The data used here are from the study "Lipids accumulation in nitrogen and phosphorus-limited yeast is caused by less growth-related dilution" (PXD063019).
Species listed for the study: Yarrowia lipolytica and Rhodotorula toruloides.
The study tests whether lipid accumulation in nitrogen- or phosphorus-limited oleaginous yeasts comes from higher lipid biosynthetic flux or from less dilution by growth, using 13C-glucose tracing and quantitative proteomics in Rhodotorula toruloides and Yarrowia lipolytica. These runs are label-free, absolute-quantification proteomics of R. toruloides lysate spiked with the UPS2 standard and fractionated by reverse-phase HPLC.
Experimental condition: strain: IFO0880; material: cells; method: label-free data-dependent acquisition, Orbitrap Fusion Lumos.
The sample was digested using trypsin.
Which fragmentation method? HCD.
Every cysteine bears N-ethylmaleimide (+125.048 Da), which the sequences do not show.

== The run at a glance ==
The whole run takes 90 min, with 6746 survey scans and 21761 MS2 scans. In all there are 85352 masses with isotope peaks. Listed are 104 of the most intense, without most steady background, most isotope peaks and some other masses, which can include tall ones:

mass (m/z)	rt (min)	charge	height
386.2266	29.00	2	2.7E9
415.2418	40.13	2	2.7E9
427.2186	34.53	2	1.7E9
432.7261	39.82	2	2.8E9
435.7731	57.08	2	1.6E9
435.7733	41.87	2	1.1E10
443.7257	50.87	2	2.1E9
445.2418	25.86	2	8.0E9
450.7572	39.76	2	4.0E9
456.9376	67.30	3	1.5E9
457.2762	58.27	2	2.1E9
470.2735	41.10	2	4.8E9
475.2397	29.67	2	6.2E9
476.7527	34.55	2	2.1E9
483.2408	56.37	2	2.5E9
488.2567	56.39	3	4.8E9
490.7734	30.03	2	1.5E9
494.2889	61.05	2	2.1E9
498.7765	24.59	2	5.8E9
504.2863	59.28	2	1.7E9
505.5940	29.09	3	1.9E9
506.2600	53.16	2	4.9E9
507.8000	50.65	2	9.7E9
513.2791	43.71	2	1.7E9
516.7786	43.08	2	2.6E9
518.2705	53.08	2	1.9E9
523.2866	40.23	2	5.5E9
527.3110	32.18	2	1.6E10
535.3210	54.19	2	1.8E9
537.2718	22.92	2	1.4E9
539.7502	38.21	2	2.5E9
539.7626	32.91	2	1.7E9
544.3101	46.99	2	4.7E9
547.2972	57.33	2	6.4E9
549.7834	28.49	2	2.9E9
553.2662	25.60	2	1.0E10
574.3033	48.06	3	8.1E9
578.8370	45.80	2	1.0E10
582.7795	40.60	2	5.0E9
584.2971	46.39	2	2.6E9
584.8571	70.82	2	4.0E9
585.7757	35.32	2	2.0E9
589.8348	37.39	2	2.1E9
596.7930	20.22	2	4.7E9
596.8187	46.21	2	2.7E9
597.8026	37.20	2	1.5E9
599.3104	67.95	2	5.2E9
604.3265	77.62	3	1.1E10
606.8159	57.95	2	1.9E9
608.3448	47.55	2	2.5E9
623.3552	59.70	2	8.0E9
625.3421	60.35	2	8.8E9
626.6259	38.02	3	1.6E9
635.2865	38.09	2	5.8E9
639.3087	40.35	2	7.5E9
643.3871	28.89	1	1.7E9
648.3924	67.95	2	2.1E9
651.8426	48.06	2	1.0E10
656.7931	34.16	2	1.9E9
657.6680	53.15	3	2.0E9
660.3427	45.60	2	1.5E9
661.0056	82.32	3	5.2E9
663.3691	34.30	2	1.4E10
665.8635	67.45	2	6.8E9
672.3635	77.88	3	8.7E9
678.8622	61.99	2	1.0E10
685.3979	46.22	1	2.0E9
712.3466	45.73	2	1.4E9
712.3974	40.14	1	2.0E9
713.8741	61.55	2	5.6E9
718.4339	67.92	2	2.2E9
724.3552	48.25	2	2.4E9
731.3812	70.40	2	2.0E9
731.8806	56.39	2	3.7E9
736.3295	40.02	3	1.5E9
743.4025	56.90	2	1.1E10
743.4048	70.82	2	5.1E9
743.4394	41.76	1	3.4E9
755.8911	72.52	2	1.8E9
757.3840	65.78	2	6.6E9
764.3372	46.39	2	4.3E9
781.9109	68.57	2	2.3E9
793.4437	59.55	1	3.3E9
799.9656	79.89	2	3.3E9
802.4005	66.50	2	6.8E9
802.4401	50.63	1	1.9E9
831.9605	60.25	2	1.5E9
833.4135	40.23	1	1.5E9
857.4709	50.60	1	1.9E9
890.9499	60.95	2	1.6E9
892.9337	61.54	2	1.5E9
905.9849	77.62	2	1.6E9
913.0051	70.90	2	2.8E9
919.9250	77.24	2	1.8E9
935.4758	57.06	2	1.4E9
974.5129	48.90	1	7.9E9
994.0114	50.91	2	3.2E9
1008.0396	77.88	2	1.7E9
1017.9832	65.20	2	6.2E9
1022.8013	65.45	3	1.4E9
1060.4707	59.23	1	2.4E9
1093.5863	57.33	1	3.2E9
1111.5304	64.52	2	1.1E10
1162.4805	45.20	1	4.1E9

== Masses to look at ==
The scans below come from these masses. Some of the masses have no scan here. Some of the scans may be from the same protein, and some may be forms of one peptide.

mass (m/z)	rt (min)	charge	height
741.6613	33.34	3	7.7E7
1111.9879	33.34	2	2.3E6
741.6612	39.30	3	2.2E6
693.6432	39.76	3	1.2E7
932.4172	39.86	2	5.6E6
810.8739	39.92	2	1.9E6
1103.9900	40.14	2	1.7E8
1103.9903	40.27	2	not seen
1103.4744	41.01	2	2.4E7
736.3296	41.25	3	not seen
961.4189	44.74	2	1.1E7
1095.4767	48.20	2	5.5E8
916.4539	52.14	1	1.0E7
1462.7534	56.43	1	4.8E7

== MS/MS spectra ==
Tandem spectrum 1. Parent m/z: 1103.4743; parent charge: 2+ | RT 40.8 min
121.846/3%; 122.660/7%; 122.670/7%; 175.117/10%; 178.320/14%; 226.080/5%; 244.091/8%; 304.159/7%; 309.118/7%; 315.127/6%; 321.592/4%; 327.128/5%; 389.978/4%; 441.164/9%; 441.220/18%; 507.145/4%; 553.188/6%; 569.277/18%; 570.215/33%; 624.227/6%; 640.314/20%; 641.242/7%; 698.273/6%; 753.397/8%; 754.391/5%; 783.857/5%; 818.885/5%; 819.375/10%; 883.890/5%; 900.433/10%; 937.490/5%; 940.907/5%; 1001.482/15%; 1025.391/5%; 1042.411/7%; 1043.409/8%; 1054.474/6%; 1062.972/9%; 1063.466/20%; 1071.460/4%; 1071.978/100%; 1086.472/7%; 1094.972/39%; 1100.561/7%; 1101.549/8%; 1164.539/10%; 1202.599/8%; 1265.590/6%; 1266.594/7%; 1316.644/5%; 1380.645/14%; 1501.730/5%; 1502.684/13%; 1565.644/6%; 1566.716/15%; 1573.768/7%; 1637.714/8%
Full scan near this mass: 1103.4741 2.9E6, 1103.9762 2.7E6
Rank 1: [Gln->pyro-Glu]-QSQNEAGENTYTM[Oxidation]LAQHER
Probability correct: 99%
Not ruled out: none found
From: BY PROTMAP: gi|472586806|gb|EMS24325.1| single-strand binding protein [Rhodosporidium toruloides NP11] gi|647398218|emb|CDR41908.1| RHTO0S06e07712g1_1 [Rhodosporidium toruloides] (FGENESH: predicted gene_3.489, A0A0K3CC30)
Fragment annotation:
y1 175.117
internal NE-H2O 226.080
internal NE 244.091
y2 304.159
b3-H2O 309.118
internal NEA 315.127
b3 327.128
y3 441.220
b5-NH3 553.188
y4 569.277
b5 570.215
b6-NH3 624.227
y5 640.314
b7 698.273
y6 753.397
y7 900.433
y8 1001.482
b10 1042.411
b10 iso1 1043.409
parent-NH3^2+ 1094.972
y9 1164.539
y10 1265.590
y10 iso1 1266.594

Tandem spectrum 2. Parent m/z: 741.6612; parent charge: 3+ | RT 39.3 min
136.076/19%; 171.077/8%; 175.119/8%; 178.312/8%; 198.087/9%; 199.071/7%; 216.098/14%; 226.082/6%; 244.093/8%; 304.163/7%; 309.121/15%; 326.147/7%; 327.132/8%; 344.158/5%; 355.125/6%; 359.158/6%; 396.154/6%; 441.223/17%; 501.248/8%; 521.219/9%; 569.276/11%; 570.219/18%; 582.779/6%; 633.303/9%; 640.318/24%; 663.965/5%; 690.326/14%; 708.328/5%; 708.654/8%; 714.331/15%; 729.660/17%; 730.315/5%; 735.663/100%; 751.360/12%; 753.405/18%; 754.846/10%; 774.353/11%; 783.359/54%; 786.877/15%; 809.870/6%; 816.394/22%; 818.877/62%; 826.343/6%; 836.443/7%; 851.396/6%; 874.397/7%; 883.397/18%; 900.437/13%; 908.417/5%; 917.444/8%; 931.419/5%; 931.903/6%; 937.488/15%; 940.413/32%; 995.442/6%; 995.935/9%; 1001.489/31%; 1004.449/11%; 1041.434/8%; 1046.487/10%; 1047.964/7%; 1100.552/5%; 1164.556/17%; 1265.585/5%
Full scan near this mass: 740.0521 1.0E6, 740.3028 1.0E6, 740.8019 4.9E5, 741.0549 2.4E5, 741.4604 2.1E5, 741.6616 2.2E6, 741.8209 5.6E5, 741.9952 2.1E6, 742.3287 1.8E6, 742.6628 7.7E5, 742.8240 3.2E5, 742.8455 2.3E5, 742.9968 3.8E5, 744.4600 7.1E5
Against scan 1, this peptide measures about 17.03 Da heavier. Shared peaks include that scan's y3, y4, y5, y6, y7, y8, y9 and y10. Moved by the same mass: scan 1's b3 to 344.158.
Rank 1: QSQNEAGENTYTM[Oxidation]LAQHER
Probability correct: 99%
Not ruled out: none found
From: BY PROTMAP: gi|472586806|gb|EMS24325.1| single-strand binding protein [Rhodosporidium toruloides NP11] gi|647398218|emb|CDR41908.1| RHTO0S06e07712g1_1 [Rhodosporidium toruloides] (FGENESH: predicted gene_3.489, A0A0K3CC30)
Fragment annotation:
imm. Y 136.076
y1 175.119
b2-H2O 198.087
b2-NH3 199.071
b2 216.098
internal NE-H2O 226.082
internal NE 244.093
y2 304.163
b3-H2O 326.147
b3-NH3 327.132
b3 344.158
y3 441.223
y8^2+ 501.248
y4 569.276
b5-NH3 570.219
y9^2+ 582.779
y10^2+ 633.303
y5 640.318
y11^2+ 690.326
parent-H2O^3+ 735.663
y13-CH4SO^2+ 751.360
y6 753.405
y12^2+ 754.846
y13-H2O^2+ 774.353
y13^2+ 783.359
y14-CH4SO^2+ 786.877
y14-H2O^2+ 809.870
y14^2+ 818.877
b8-H2O 826.343
y7-CH4SO 836.443
y15-CH4SO^2+ 851.396
y15-H2O^2+ 874.397
y15^2+ 883.397
y7 900.437
y16-CH4SO^2+ 908.417
y16-H2O^2+ 931.419
y16-NH3^2+ 931.903
y8-CH4SO 937.488
y16^2+ 940.413
y17-H2O^2+ 995.442
y17-NH3^2+ 995.935
y8 1001.489
y17^2+ 1004.449
b10-H2O 1041.434
y18^2+ 1047.964
y9-CH4SO 1100.552
y9 1164.556
y10 1265.585

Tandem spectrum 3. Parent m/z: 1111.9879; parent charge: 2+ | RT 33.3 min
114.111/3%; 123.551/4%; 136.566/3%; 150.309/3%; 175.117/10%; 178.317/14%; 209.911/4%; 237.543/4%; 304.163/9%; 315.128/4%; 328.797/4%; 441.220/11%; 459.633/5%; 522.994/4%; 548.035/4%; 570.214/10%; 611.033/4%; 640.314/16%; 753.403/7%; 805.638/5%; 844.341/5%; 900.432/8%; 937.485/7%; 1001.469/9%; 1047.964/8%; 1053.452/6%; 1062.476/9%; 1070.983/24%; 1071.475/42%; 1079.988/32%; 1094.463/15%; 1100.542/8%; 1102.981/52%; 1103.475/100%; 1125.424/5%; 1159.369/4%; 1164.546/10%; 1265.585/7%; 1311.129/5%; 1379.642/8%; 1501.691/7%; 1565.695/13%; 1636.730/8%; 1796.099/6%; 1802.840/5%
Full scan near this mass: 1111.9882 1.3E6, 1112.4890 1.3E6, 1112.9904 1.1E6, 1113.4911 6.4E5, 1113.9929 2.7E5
The same neutral mass as scan 2, in a different charge state, but 6 min earlier. Recurring here: that scan's y3, y5, y6, y7, y8, y9, y10 and y18^2+.
Rank 1: QSQNEAGENTYTM[Oxidation]LAQHER
Probability correct: 99%
Not ruled out: none found
From: BY PROTMAP: gi|472586806|gb|EMS24325.1| single-strand binding protein [Rhodosporidium toruloides NP11] gi|647398218|emb|CDR41908.1| RHTO0S06e07712g1_1 [Rhodosporidium toruloides] (FGENESH: predicted gene_3.489, A0A0K3CC30)
Fragment annotation:
y1 175.117
y2 304.163
internal NEA 315.128
y3 441.220
b5-NH3 570.214
y5 640.314
y6 753.403
b8 844.341
y7 900.432
y8-CH4SO 937.485
y8 1001.469
y18^2+ 1047.964
parent-CH4SO^2+ 1079.988
y9-CH4SO 1100.542
parent-H2O^2+ 1102.981
parent-NH3^2+ 1103.475
y9 1164.546
y10 1265.585
y11 1379.642
y13-CH4SO 1501.691
y13 1565.695
y14 1636.730

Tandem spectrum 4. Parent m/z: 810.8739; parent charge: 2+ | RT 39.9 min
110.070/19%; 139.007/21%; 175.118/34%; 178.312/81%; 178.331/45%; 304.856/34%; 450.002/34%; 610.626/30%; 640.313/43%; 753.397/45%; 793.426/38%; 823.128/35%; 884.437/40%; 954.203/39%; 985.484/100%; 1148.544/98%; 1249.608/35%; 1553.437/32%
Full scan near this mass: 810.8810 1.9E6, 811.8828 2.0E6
Compared with scan 3, this peptide measures about 602.23 Da lighter. The peaks in common include scan 3's y1, y5 and y6.
Rank 1: AGENTYTMLAQHER
Probability correct: 99%
Not ruled out: none found
From: BY PROTMAP: gi|472586806|gb|EMS24325.1| single-strand binding protein [Rhodosporidium toruloides NP11] gi|647398218|emb|CDR41908.1| RHTO0S06e07712g1_1 [Rhodosporidium toruloides] (FGENESH: predicted gene_3.489, A0A0K3CC30)
Fragment annotation:
imm. H 110.070
y1 175.118
y5 640.313
y6 753.397
y7 884.437
y8 985.484
y9 1148.544

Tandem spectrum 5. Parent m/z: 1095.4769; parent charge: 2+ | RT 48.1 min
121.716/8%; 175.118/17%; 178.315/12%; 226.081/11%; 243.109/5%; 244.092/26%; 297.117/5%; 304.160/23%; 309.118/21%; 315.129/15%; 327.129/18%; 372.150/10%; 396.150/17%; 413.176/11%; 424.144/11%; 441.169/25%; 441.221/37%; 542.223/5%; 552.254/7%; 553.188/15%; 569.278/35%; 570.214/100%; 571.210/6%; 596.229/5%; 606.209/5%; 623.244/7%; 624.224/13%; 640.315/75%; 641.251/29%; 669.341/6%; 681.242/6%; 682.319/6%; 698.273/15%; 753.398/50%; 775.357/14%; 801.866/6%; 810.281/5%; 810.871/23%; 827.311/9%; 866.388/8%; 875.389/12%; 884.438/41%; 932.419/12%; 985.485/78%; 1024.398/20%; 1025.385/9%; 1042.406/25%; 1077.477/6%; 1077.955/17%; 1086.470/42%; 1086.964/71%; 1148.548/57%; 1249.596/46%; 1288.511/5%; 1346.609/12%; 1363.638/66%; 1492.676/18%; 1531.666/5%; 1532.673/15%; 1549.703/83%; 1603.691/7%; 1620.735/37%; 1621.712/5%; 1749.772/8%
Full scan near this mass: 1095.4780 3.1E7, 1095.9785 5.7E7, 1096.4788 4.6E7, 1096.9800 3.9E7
Relative to scan 1, this peptide measures about 15.99 Da lighter. The peaks in common include that scan's b7, b10, y1, y2, y3, y4, y5 and y6. Shifted by that mass: scan 1's y7 to 884.438, y8 to 985.485, y9 to 1148.548, y10 to 1249.596.
Rank 1: [Gln->pyro-Glu]-QSQNEAGENTYTMLAQHER
Probability correct: 99%
Not ruled out: none found
From: BY PROTMAP: gi|472586806|gb|EMS24325.1| single-strand binding protein [Rhodosporidium toruloides NP11] gi|647398218|emb|CDR41908.1| RHTO0S06e07712g1_1 [Rhodosporidium toruloides] (FGENESH: predicted gene_3.489, A0A0K3CC30)
Fragment annotation:
y1 175.118
internal NE-H2O 226.081
internal QN 243.109
internal NE 244.092
internal NEA-H2O 297.117
y2 304.160
b3-H2O 309.118
internal NEA 315.129
b3 327.129
internal QNE 372.150
a4 413.176
b4-NH3 424.144
b4 441.169
y3 441.221
a5 542.223
y4-NH3 552.254
b5-NH3 553.188
y4 569.278
b5 570.214
b6-H2O 623.244
b6-NH3 624.224
y5 640.315
b6 641.251
b7-NH3 681.242
y11^2+ 682.319
b7 698.273
y6 753.398
y13^2+ 775.357
y14-H2O^2+ 801.866
b8-NH3 810.281
y14^2+ 810.871
b8 827.311
y15-H2O^2+ 866.388
y15^2+ 875.389
y7 884.438
y16^2+ 932.419
y8 985.485
b10-H2O 1024.398
b10-NH3 1025.385
b10 1042.406
parent-H2O^2+ 1086.470
parent-NH3^2+ 1086.964
y9 1148.548
y10 1249.596
b12-H2O 1288.511
y11-NH3 1346.609
y11 1363.638
y12 1492.676
y13-NH3 1532.673
y13 1549.703
y14 1620.735

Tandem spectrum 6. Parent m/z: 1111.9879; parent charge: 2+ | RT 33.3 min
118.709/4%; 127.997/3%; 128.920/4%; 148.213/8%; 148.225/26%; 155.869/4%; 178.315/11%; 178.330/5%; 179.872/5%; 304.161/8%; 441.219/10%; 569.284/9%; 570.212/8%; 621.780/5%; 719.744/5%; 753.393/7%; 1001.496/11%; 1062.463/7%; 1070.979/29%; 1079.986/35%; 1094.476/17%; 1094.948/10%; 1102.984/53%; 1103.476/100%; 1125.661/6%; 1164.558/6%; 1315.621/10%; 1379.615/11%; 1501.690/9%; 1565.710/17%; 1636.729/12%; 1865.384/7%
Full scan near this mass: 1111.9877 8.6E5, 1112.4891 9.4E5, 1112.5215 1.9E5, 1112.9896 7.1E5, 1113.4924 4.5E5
The same precursor as scan 3 and at about the same time. Recurring here: scan 3's y2, y3, y6, y9, y11, y13 and y14.
Rank 1: QSQNEAGENTYTM[Oxidation]LAQHER
Probability correct: 99%
Not ruled out: none found
From: BY PROTMAP: gi|472586806|gb|EMS24325.1| single-strand binding protein [Rhodosporidium toruloides NP11] gi|647398218|emb|CDR41908.1| RHTO0S06e07712g1_1 [Rhodosporidium toruloides] (FGENESH: predicted gene_3.489, A0A0K3CC30)
Fragment annotation:
y2 304.161
y3 441.219
y4 569.284
b5-NH3 570.212
y6 753.393
y8 1001.496
parent-CH4SO^2+ 1079.986
parent-H2O^2+ 1102.984
parent-NH3^2+ 1103.476
y9 1164.558
y11 1379.615
y13-CH4SO 1501.690
y13 1565.710
y14 1636.729

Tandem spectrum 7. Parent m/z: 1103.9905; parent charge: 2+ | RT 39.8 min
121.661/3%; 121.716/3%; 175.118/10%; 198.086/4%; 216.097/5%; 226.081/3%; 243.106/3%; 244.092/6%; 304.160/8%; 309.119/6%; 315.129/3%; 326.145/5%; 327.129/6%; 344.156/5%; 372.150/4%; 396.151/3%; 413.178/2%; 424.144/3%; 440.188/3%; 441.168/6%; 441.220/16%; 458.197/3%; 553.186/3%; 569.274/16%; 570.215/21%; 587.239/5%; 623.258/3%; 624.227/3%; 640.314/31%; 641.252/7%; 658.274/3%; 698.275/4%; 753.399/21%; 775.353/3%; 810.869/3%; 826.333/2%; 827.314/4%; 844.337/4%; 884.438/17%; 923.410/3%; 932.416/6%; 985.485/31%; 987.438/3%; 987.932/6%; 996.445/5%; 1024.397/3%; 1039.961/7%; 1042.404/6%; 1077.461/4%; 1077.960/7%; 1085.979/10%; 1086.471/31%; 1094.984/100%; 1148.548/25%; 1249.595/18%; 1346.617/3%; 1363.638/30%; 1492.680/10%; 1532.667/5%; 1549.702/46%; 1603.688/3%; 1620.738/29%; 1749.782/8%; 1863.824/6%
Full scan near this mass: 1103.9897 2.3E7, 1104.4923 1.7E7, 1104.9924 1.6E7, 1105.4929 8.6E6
Against scan 3, this peptide measures about 15.99 Da lighter. The peaks in common include scan 3's b8, y1, y2, y3, y5 and y6. Shifted by that mass: that scan's y7 to 884.438, y8 to 985.485, y9 to 1148.548, y10 to 1249.595, y11 to 1363.638.
Rank 1: QSQNEAGENTYTMLAQHER
Probability correct: 99%
Not ruled out: none found
From: BY PROTMAP: gi|472586806|gb|EMS24325.1| single-strand binding protein [Rhodosporidium toruloides NP11] gi|647398218|emb|CDR41908.1| RHTO0S06e07712g1_1 [Rhodosporidium toruloides] (FGENESH: predicted gene_3.489, A0A0K3CC30)
Fragment annotation:
y1 175.118
b2-H2O 198.086
b2 216.097
internal NE-H2O 226.081
internal QN 243.106
internal NE 244.092
y2 304.160
internal NEA 315.129
b3-H2O 326.145
b3-NH3 327.129
b3 344.156
internal QNE 372.150
b4-H2O 440.188
b4-NH3 441.168
y3 441.220
b4 458.197
y4 569.274
b5-NH3 570.215
b5 587.239
y5 640.314
b6-NH3 641.252
b6 658.274
b7-NH3 698.275
y6 753.399
y13^2+ 775.353
y14^2+ 810.869
b8-H2O 826.333
b8-NH3 827.314
b8 844.337
y7 884.438
y16-H2O^2+ 923.410
y16^2+ 932.416
y8 985.485
y17-H2O^2+ 987.438
y17-NH3^2+ 987.932
y17^2+ 996.445
y18^2+ 1039.961
b10-NH3 1042.404
parent-H2O^2+ 1094.984
y9 1148.548
y10 1249.595
y11-NH3 1346.617
y11 1363.638
y12 1492.680
y13-NH3 1532.667
y13 1549.702
y14 1620.738
y15 1749.782
y16 1863.824

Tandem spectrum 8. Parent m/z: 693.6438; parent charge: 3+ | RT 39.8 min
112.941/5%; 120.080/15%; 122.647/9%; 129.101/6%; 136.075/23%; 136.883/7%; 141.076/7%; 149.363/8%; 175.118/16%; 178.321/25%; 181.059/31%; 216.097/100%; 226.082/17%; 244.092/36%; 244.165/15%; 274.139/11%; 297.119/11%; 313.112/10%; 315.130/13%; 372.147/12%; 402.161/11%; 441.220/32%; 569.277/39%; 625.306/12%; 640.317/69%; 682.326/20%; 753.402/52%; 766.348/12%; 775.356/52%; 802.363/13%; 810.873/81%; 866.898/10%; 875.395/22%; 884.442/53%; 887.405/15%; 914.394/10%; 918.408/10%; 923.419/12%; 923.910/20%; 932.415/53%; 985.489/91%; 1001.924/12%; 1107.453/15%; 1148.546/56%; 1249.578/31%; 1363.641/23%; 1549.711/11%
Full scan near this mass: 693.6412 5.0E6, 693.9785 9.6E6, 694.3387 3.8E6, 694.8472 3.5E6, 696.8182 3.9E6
Relative to scan 7, this peptide measures about 128.06 Da lighter. Recurring here: scan 7's y8, y9, y10, y11, y13, y13^2+, y14^2+ and y16^2+. Shifted by that mass: scan 7's b3 to 216.097 (b2 here).
Rank 1: SQNEAGENTYTMLAQHER
Probability correct: 99%
Not ruled out: none found
From: BY PROTMAP: gi|472586806|gb|EMS24325.1| single-strand binding protein [Rhodosporidium toruloides NP11] gi|647398218|emb|CDR41908.1| RHTO0S06e07712g1_1 [Rhodosporidium toruloides] (FGENESH: predicted gene_3.489, A0A0K3CC30)
Fragment annotation:
imm. Y 136.075
y1 175.118
b2 216.097
internal NE-H2O 226.082
internal NE 244.092
internal NEA-H2O 297.119
b3-NH3 313.112
internal NEA 315.130
internal GENT 402.161
y3 441.220
y4 569.277
y10^2+ 625.306
y5 640.317
y11^2+ 682.326
y6 753.402
y13-H2O^2+ 766.348
y13^2+ 775.356
y14-NH3^2+ 802.363
y14^2+ 810.873
y15^2+ 875.395
y7 884.442
y16-H2O^2+ 923.419
y16-NH3^2+ 923.910
y16^2+ 932.415
y8 985.489
y9 1148.546
y10 1249.578
y11 1363.641
y13 1549.711

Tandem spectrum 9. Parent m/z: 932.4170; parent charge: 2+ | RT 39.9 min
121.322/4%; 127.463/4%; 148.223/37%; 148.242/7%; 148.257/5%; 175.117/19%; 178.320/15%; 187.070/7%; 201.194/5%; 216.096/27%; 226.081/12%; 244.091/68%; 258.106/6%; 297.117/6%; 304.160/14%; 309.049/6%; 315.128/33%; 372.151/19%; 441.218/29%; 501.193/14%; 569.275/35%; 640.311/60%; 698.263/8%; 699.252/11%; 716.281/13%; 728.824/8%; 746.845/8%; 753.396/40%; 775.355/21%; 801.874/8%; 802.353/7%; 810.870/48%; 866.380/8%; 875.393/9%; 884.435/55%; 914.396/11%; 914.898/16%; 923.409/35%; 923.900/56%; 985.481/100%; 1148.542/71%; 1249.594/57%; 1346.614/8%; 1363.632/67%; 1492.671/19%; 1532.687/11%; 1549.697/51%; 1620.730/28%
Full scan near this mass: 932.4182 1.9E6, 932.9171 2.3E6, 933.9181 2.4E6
Against scan 8, the neutral mass is about 215.09 Da lighter. The peaks in common include that scan's y8, y9, y10, y11, y13, y13^2+, y14^2+ and y15^2+.
Rank 1: NEAGENTYTMLAQHER
Probability correct: 99%
Not ruled out: none found
From: BY PROTMAP: gi|472586806|gb|EMS24325.1| single-strand binding protein [Rhodosporidium toruloides NP11] gi|647398218|emb|CDR41908.1| RHTO0S06e07712g1_1 [Rhodosporidium toruloides] (FGENESH: predicted gene_3.489, A0A0K3CC30)
Fragment annotation:
y1 175.117
internal GE 187.070
a2 216.096
b2-H2O 226.081
b2 244.091
internal EAG 258.106
b3-H2O 297.117
y2 304.160
b3 315.128
b4 372.151
y3 441.218
b5 501.193
y4 569.275
y5 640.311
b7-H2O 698.263
b7-NH3 699.252
b7 716.281
y12^2+ 746.845
y6 753.396
y13^2+ 775.355
y14-NH3^2+ 802.353
y14^2+ 810.870
y15-H2O^2+ 866.380
y15^2+ 875.393
y7 884.435
parent-H2O^2+ 923.409
parent-NH3^2+ 923.900
y8 985.481
y9 1148.542
y10 1249.594
y11-NH3 1346.614
y11 1363.632
y12 1492.671
y13 1549.697
y14 1620.730

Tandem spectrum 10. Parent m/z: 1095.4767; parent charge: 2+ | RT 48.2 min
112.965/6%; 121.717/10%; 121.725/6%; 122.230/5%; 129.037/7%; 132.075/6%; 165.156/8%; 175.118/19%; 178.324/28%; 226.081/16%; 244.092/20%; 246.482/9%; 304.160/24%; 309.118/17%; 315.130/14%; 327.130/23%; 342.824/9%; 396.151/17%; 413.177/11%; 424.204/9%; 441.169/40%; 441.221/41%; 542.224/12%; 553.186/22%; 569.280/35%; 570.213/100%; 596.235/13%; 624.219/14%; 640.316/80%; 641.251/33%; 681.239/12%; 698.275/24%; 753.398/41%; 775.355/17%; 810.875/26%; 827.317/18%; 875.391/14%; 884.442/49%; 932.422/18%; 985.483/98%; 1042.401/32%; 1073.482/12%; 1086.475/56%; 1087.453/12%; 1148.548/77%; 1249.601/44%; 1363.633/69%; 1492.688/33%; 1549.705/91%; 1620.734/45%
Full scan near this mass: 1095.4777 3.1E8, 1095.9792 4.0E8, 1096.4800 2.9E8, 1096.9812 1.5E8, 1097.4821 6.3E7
Same precursor as scan 5 and at about the same time. Shared peaks include that scan's y11, y12, y13, y13^2+, y14, y14^2+, y15^2+ and y16^2+.
Rank 1: [Gln->pyro-Glu]-QSQNEAGENTYTMLAQHER
Probability correct: 99%
Not ruled out: none found
From: BY PROTMAP: gi|472586806|gb|EMS24325.1| single-strand binding protein [Rhodosporidium toruloides NP11] gi|647398218|emb|CDR41908.1| RHTO0S06e07712g1_1 [Rhodosporidium toruloides] (FGENESH: predicted gene_3.489, A0A0K3CC30)
Fragment annotation:
y1 175.118
internal NE-H2O 226.081
internal NE 244.092
y2 304.160
b3-H2O 309.118
internal NEA 315.130
b3 327.130
a4 413.177
b4 441.169
y3 441.221
b5-NH3 553.186
y4 569.280
b5 570.213
b6-NH3 624.219
y5 640.316
b6 641.251
b7-NH3 681.239
b7 698.275
y6 753.398
y13^2+ 775.355
y14^2+ 810.875
b8 827.317
y15^2+ 875.391
y7 884.442
y16^2+ 932.422
y8 985.483
b10 1042.401
parent-H2O^2+ 1086.475
y9 1148.548
y10 1249.601
y11 1363.633
y12 1492.688
y13 1549.705
y14 1620.734

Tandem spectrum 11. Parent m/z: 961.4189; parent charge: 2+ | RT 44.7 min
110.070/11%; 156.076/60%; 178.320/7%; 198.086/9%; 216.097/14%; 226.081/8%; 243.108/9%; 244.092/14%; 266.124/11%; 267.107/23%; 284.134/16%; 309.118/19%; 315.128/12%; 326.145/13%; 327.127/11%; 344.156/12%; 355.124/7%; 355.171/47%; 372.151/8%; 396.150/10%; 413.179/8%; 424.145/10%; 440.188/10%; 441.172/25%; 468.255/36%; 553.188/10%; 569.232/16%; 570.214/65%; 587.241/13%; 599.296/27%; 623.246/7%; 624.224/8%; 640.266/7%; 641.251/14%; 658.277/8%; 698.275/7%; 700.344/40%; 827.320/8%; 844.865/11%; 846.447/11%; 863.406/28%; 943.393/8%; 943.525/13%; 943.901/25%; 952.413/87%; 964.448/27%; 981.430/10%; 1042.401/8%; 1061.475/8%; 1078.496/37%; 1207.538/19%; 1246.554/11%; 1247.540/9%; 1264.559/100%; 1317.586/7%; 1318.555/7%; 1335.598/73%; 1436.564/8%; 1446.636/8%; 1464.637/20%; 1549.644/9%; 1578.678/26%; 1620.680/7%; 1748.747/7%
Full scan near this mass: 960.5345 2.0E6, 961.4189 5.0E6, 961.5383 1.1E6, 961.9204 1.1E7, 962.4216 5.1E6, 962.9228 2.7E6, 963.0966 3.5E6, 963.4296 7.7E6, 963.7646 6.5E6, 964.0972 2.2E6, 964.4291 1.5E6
Against scan 7, this peptide measures about 285.14 Da lighter. Recurring here: scan 7's b2, b3, b5 and b6. Shifted by that mass: that scan's y3 to 156.076 (y1 here), y4 to 284.134 (y2 here), y5 to 355.171 (y3 here), y6 to 468.255 (y4 here), y7 to 599.296 (y5 here).
Rank 1: QSQNEAGENTYTMLAQH
Probability correct: 99%
Not ruled out: none found
From: BY PROTMAP: gi|472586806|gb|EMS24325.1| single-strand binding protein [Rhodosporidium toruloides NP11] gi|647398218|emb|CDR41908.1| RHTO0S06e07712g1_1 [Rhodosporidium toruloides] (FGENESH: predicted gene_3.489, A0A0K3CC30)
Fragment annotation:
imm. H 110.070
y1 156.076
b2-H2O 198.086
b2 216.097
internal NE-H2O 226.081
internal QN 243.108
internal NE 244.092
y2-H2O 266.124
y2-NH3 267.107
y2 284.134
internal NEA 315.128
b3-H2O 326.145
b3-NH3 327.127
b3 344.156
y3 355.171
internal QNE 372.151
b4-H2O 440.188
b4-NH3 441.172
y4 468.255
b5-H2O 569.232
b5-NH3 570.214
b5 587.241
y5 599.296
b6-H2O 640.266
b6-NH3 641.251
b6 658.277
b7-NH3 698.275
y6 700.344
b8-NH3 827.320
y15-H2O^2+ 844.865
y7 863.406
parent-H2O^2+ 952.413
y8 964.448
b10-NH3 1042.401
y9-NH3 1061.475
y9 1078.496
y10 1207.538
y11-H2O 1246.554
y11-NH3 1247.540
y11 1264.559
y12-H2O 1317.586
y12 1335.598
b13-H2O 1436.564
y13-H2O 1446.636
y13 1464.637
b14-H2O 1549.644
y14 1578.678
b15-H2O 1620.680
b16-H2O 1748.747

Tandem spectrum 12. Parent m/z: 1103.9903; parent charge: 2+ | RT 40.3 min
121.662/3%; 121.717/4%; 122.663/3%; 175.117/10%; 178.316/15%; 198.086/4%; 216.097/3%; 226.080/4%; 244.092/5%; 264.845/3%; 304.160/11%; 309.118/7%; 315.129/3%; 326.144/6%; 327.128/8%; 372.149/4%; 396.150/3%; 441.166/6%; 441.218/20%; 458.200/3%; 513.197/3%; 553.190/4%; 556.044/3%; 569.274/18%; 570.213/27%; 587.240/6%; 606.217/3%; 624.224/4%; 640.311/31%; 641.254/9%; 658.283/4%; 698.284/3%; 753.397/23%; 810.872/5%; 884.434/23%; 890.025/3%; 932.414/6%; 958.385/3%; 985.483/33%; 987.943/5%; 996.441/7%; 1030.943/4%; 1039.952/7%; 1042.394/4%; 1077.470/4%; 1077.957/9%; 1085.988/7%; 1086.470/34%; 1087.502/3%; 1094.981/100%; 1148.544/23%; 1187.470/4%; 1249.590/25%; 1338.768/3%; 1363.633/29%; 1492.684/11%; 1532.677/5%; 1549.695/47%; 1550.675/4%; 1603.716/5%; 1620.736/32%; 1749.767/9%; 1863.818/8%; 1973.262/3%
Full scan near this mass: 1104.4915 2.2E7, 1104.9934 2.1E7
Same precursor as scan 7 and at about the same time. Shared peaks include scan 7's y13, y14, y14^2+, y15, y16, y16^2+, y17^2+ and y18^2+.
Rank 1: QSQNEAGENTYTMLAQHER
Probability correct: 99%
Not ruled out: none found
From: BY PROTMAP: gi|472586806|gb|EMS24325.1| single-strand binding protein [Rhodosporidium toruloides NP11] gi|647398218|emb|CDR41908.1| RHTO0S06e07712g1_1 [Rhodosporidium toruloides] (FGENESH: predicted gene_3.489, A0A0K3CC30)
Fragment annotation:
y1 175.117
b2-H2O 198.086
b2 216.097
internal NE-H2O 226.080
internal NE 244.092
y2 304.160
internal NEA 315.129
b3-H2O 326.144
b3-NH3 327.128
internal QNE 372.149
b4-NH3 441.166
y3 441.218
b4 458.200
y4 569.274
b5-NH3 570.213
b5 587.240
y5 640.311
b6-NH3 641.254
b6 658.283
y6 753.397
y14^2+ 810.872
y7 884.434
y16^2+ 932.414
b9 958.385
y8 985.483
y17^2+ 996.441
y18-H2O^2+ 1030.943
y18^2+ 1039.952
b10-NH3 1042.394
parent-H2O^2+ 1094.981
y9 1148.544
y10 1249.590
y11 1363.633
y12 1492.684
y13-NH3 1532.677
y13 1549.695
y14-NH3 1603.716
y14 1620.736
y15 1749.767
y16 1863.818

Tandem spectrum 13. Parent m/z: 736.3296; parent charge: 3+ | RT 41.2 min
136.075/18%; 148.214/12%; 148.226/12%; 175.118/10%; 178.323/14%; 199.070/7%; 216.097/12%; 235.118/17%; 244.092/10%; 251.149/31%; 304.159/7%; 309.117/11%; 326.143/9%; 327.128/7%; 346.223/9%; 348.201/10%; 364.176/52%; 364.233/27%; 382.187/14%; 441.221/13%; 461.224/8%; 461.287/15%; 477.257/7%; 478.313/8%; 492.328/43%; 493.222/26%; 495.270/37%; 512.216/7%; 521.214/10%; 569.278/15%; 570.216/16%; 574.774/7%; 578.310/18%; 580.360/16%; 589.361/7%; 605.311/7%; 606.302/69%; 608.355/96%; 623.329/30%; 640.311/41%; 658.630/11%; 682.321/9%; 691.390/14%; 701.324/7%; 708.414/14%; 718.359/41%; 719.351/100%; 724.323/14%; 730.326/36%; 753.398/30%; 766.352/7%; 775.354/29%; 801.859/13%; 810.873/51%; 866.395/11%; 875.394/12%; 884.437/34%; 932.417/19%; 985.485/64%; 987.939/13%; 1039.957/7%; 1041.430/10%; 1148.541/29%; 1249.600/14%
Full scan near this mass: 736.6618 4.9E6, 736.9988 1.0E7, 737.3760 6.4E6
The same neutral mass as scan 7, in a different charge state. Recurring here: that scan's y7, y8, y9, y10, y13^2+, y14^2+, y16^2+ and y18^2+.
Rank 1: QSQNEAGENTYTMLAQHER
Probability correct: 99%
Not ruled out: none found
From: BY PROTMAP: gi|472586806|gb|EMS24325.1| single-strand binding protein [Rhodosporidium toruloides NP11] gi|647398218|emb|CDR41908.1| RHTO0S06e07712g1_1 [Rhodosporidium toruloides] (FGENESH: predicted gene_3.489, A0A0K3CC30)
Fragment annotation:
imm. Y 136.075
y1 175.118
b2-NH3 199.070
b2 216.097
y2 304.159
b3-H2O 326.143
b3-NH3 327.128
y3 441.221
y4 569.278
b5-NH3 570.216
y9^2+ 574.774
y5 640.311
y11^2+ 682.321
parent-H2O^3+ 730.326
y6 753.398
y13-H2O^2+ 766.352
y13^2+ 775.354
y14-H2O^2+ 801.859
y14^2+ 810.873
y15-H2O^2+ 866.395
y15^2+ 875.394
y7 884.437
y16^2+ 932.417
y8 985.485
y17-NH3^2+ 987.939
y18^2+ 1039.957
b10-H2O 1041.430
y9 1148.541
y10 1249.600

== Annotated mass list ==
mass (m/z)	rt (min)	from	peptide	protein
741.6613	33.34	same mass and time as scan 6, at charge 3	QSQNEAGENTYTM[Oxidation]LAQHER	BY PROTMAP: gi|472586806|gb|EMS24325.1| single-strand binding protein [Rhodosporidium toruloides NP11] gi|647398218|emb|CDR41908.1| RHTO0S06e07712g1_1 [Rhodosporidium toruloides] (A0A0K3CC30)
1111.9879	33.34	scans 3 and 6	QSQNEAGENTYTM[Oxidation]LAQHER	BY PROTMAP: gi|472586806|gb|EMS24325.1| single-strand binding protein [Rhodosporidium toruloides NP11] gi|647398218|emb|CDR41908.1| RHTO0S06e07712g1_1 [Rhodosporidium toruloides] (A0A0K3CC30)
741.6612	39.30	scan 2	QSQNEAGENTYTM[Oxidation]LAQHER	BY PROTMAP: gi|472586806|gb|EMS24325.1| single-strand binding protein [Rhodosporidium toruloides NP11] gi|647398218|emb|CDR41908.1| RHTO0S06e07712g1_1 [Rhodosporidium toruloides] (A0A0K3CC30)
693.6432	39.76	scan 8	SQNEAGENTYTMLAQHER	BY PROTMAP: gi|472586806|gb|EMS24325.1| single-strand binding protein [Rhodosporidium toruloides NP11] gi|647398218|emb|CDR41908.1| RHTO0S06e07712g1_1 [Rhodosporidium toruloides] (A0A0K3CC30)
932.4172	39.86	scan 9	NEAGENTYTMLAQHER	BY PROTMAP: gi|472586806|gb|EMS24325.1| single-strand binding protein [Rhodosporidium toruloides NP11] gi|647398218|emb|CDR41908.1| RHTO0S06e07712g1_1 [Rhodosporidium toruloides] (A0A0K3CC30)
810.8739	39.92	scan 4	AGENTYTMLAQHER	BY PROTMAP: gi|472586806|gb|EMS24325.1| single-strand binding protein [Rhodosporidium toruloides NP11] gi|647398218|emb|CDR41908.1| RHTO0S06e07712g1_1 [Rhodosporidium toruloides] (A0A0K3CC30)
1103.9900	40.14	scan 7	QSQNEAGENTYTMLAQHER	BY PROTMAP: gi|472586806|gb|EMS24325.1| single-strand binding protein [Rhodosporidium toruloides NP11] gi|647398218|emb|CDR41908.1| RHTO0S06e07712g1_1 [Rhodosporidium toruloides] (A0A0K3CC30)
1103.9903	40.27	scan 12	QSQNEAGENTYTMLAQHER	BY PROTMAP: gi|472586806|gb|EMS24325.1| single-strand binding protein [Rhodosporidium toruloides NP11] gi|647398218|emb|CDR41908.1| RHTO0S06e07712g1_1 [Rhodosporidium toruloides] (A0A0K3CC30)
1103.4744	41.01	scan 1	[Gln->pyro-Glu]-QSQNEAGENTYTM[Oxidation]LAQHER	BY PROTMAP: gi|472586806|gb|EMS24325.1| single-strand binding protein [Rhodosporidium toruloides NP11] gi|647398218|emb|CDR41908.1| RHTO0S06e07712g1_1 [Rhodosporidium toruloides] (A0A0K3CC30)
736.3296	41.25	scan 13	QSQNEAGENTYTMLAQHER	BY PROTMAP: gi|472586806|gb|EMS24325.1| single-strand binding protein [Rhodosporidium toruloides NP11] gi|647398218|emb|CDR41908.1| RHTO0S06e07712g1_1 [Rhodosporidium toruloides] (A0A0K3CC30)
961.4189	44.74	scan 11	QSQNEAGENTYTMLAQH	BY PROTMAP: gi|472586806|gb|EMS24325.1| single-strand binding protein [Rhodosporidium toruloides NP11] gi|647398218|emb|CDR41908.1| RHTO0S06e07712g1_1 [Rhodosporidium toruloides] (A0A0K3CC30)
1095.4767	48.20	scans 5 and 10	[Gln->pyro-Glu]-QSQNEAGENTYTMLAQHER	BY PROTMAP: gi|472586806|gb|EMS24325.1| single-strand binding protein [Rhodosporidium toruloides NP11] gi|647398218|emb|CDR41908.1| RHTO0S06e07712g1_1 [Rhodosporidium toruloides] (A0A0K3CC30)
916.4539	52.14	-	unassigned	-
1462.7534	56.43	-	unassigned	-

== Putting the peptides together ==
- Scans 1, 2, 3, 4, 5, 6, 7, 8, 9, 10, 11, 12 and 13: 5 peptides of BY PROTMAP: gi|472586806|gb|EMS24325.1| single-strand binding protein [Rhodosporidium toruloides NP11] gi|647398218|emb|CDR41908.1| RHTO0S06e07712g1_1 [Rhodosporidium toruloides] (FGENESH: predicted gene_3.489, A0A0K3CC30). These scans cover residues 108-126 of its 143 residues.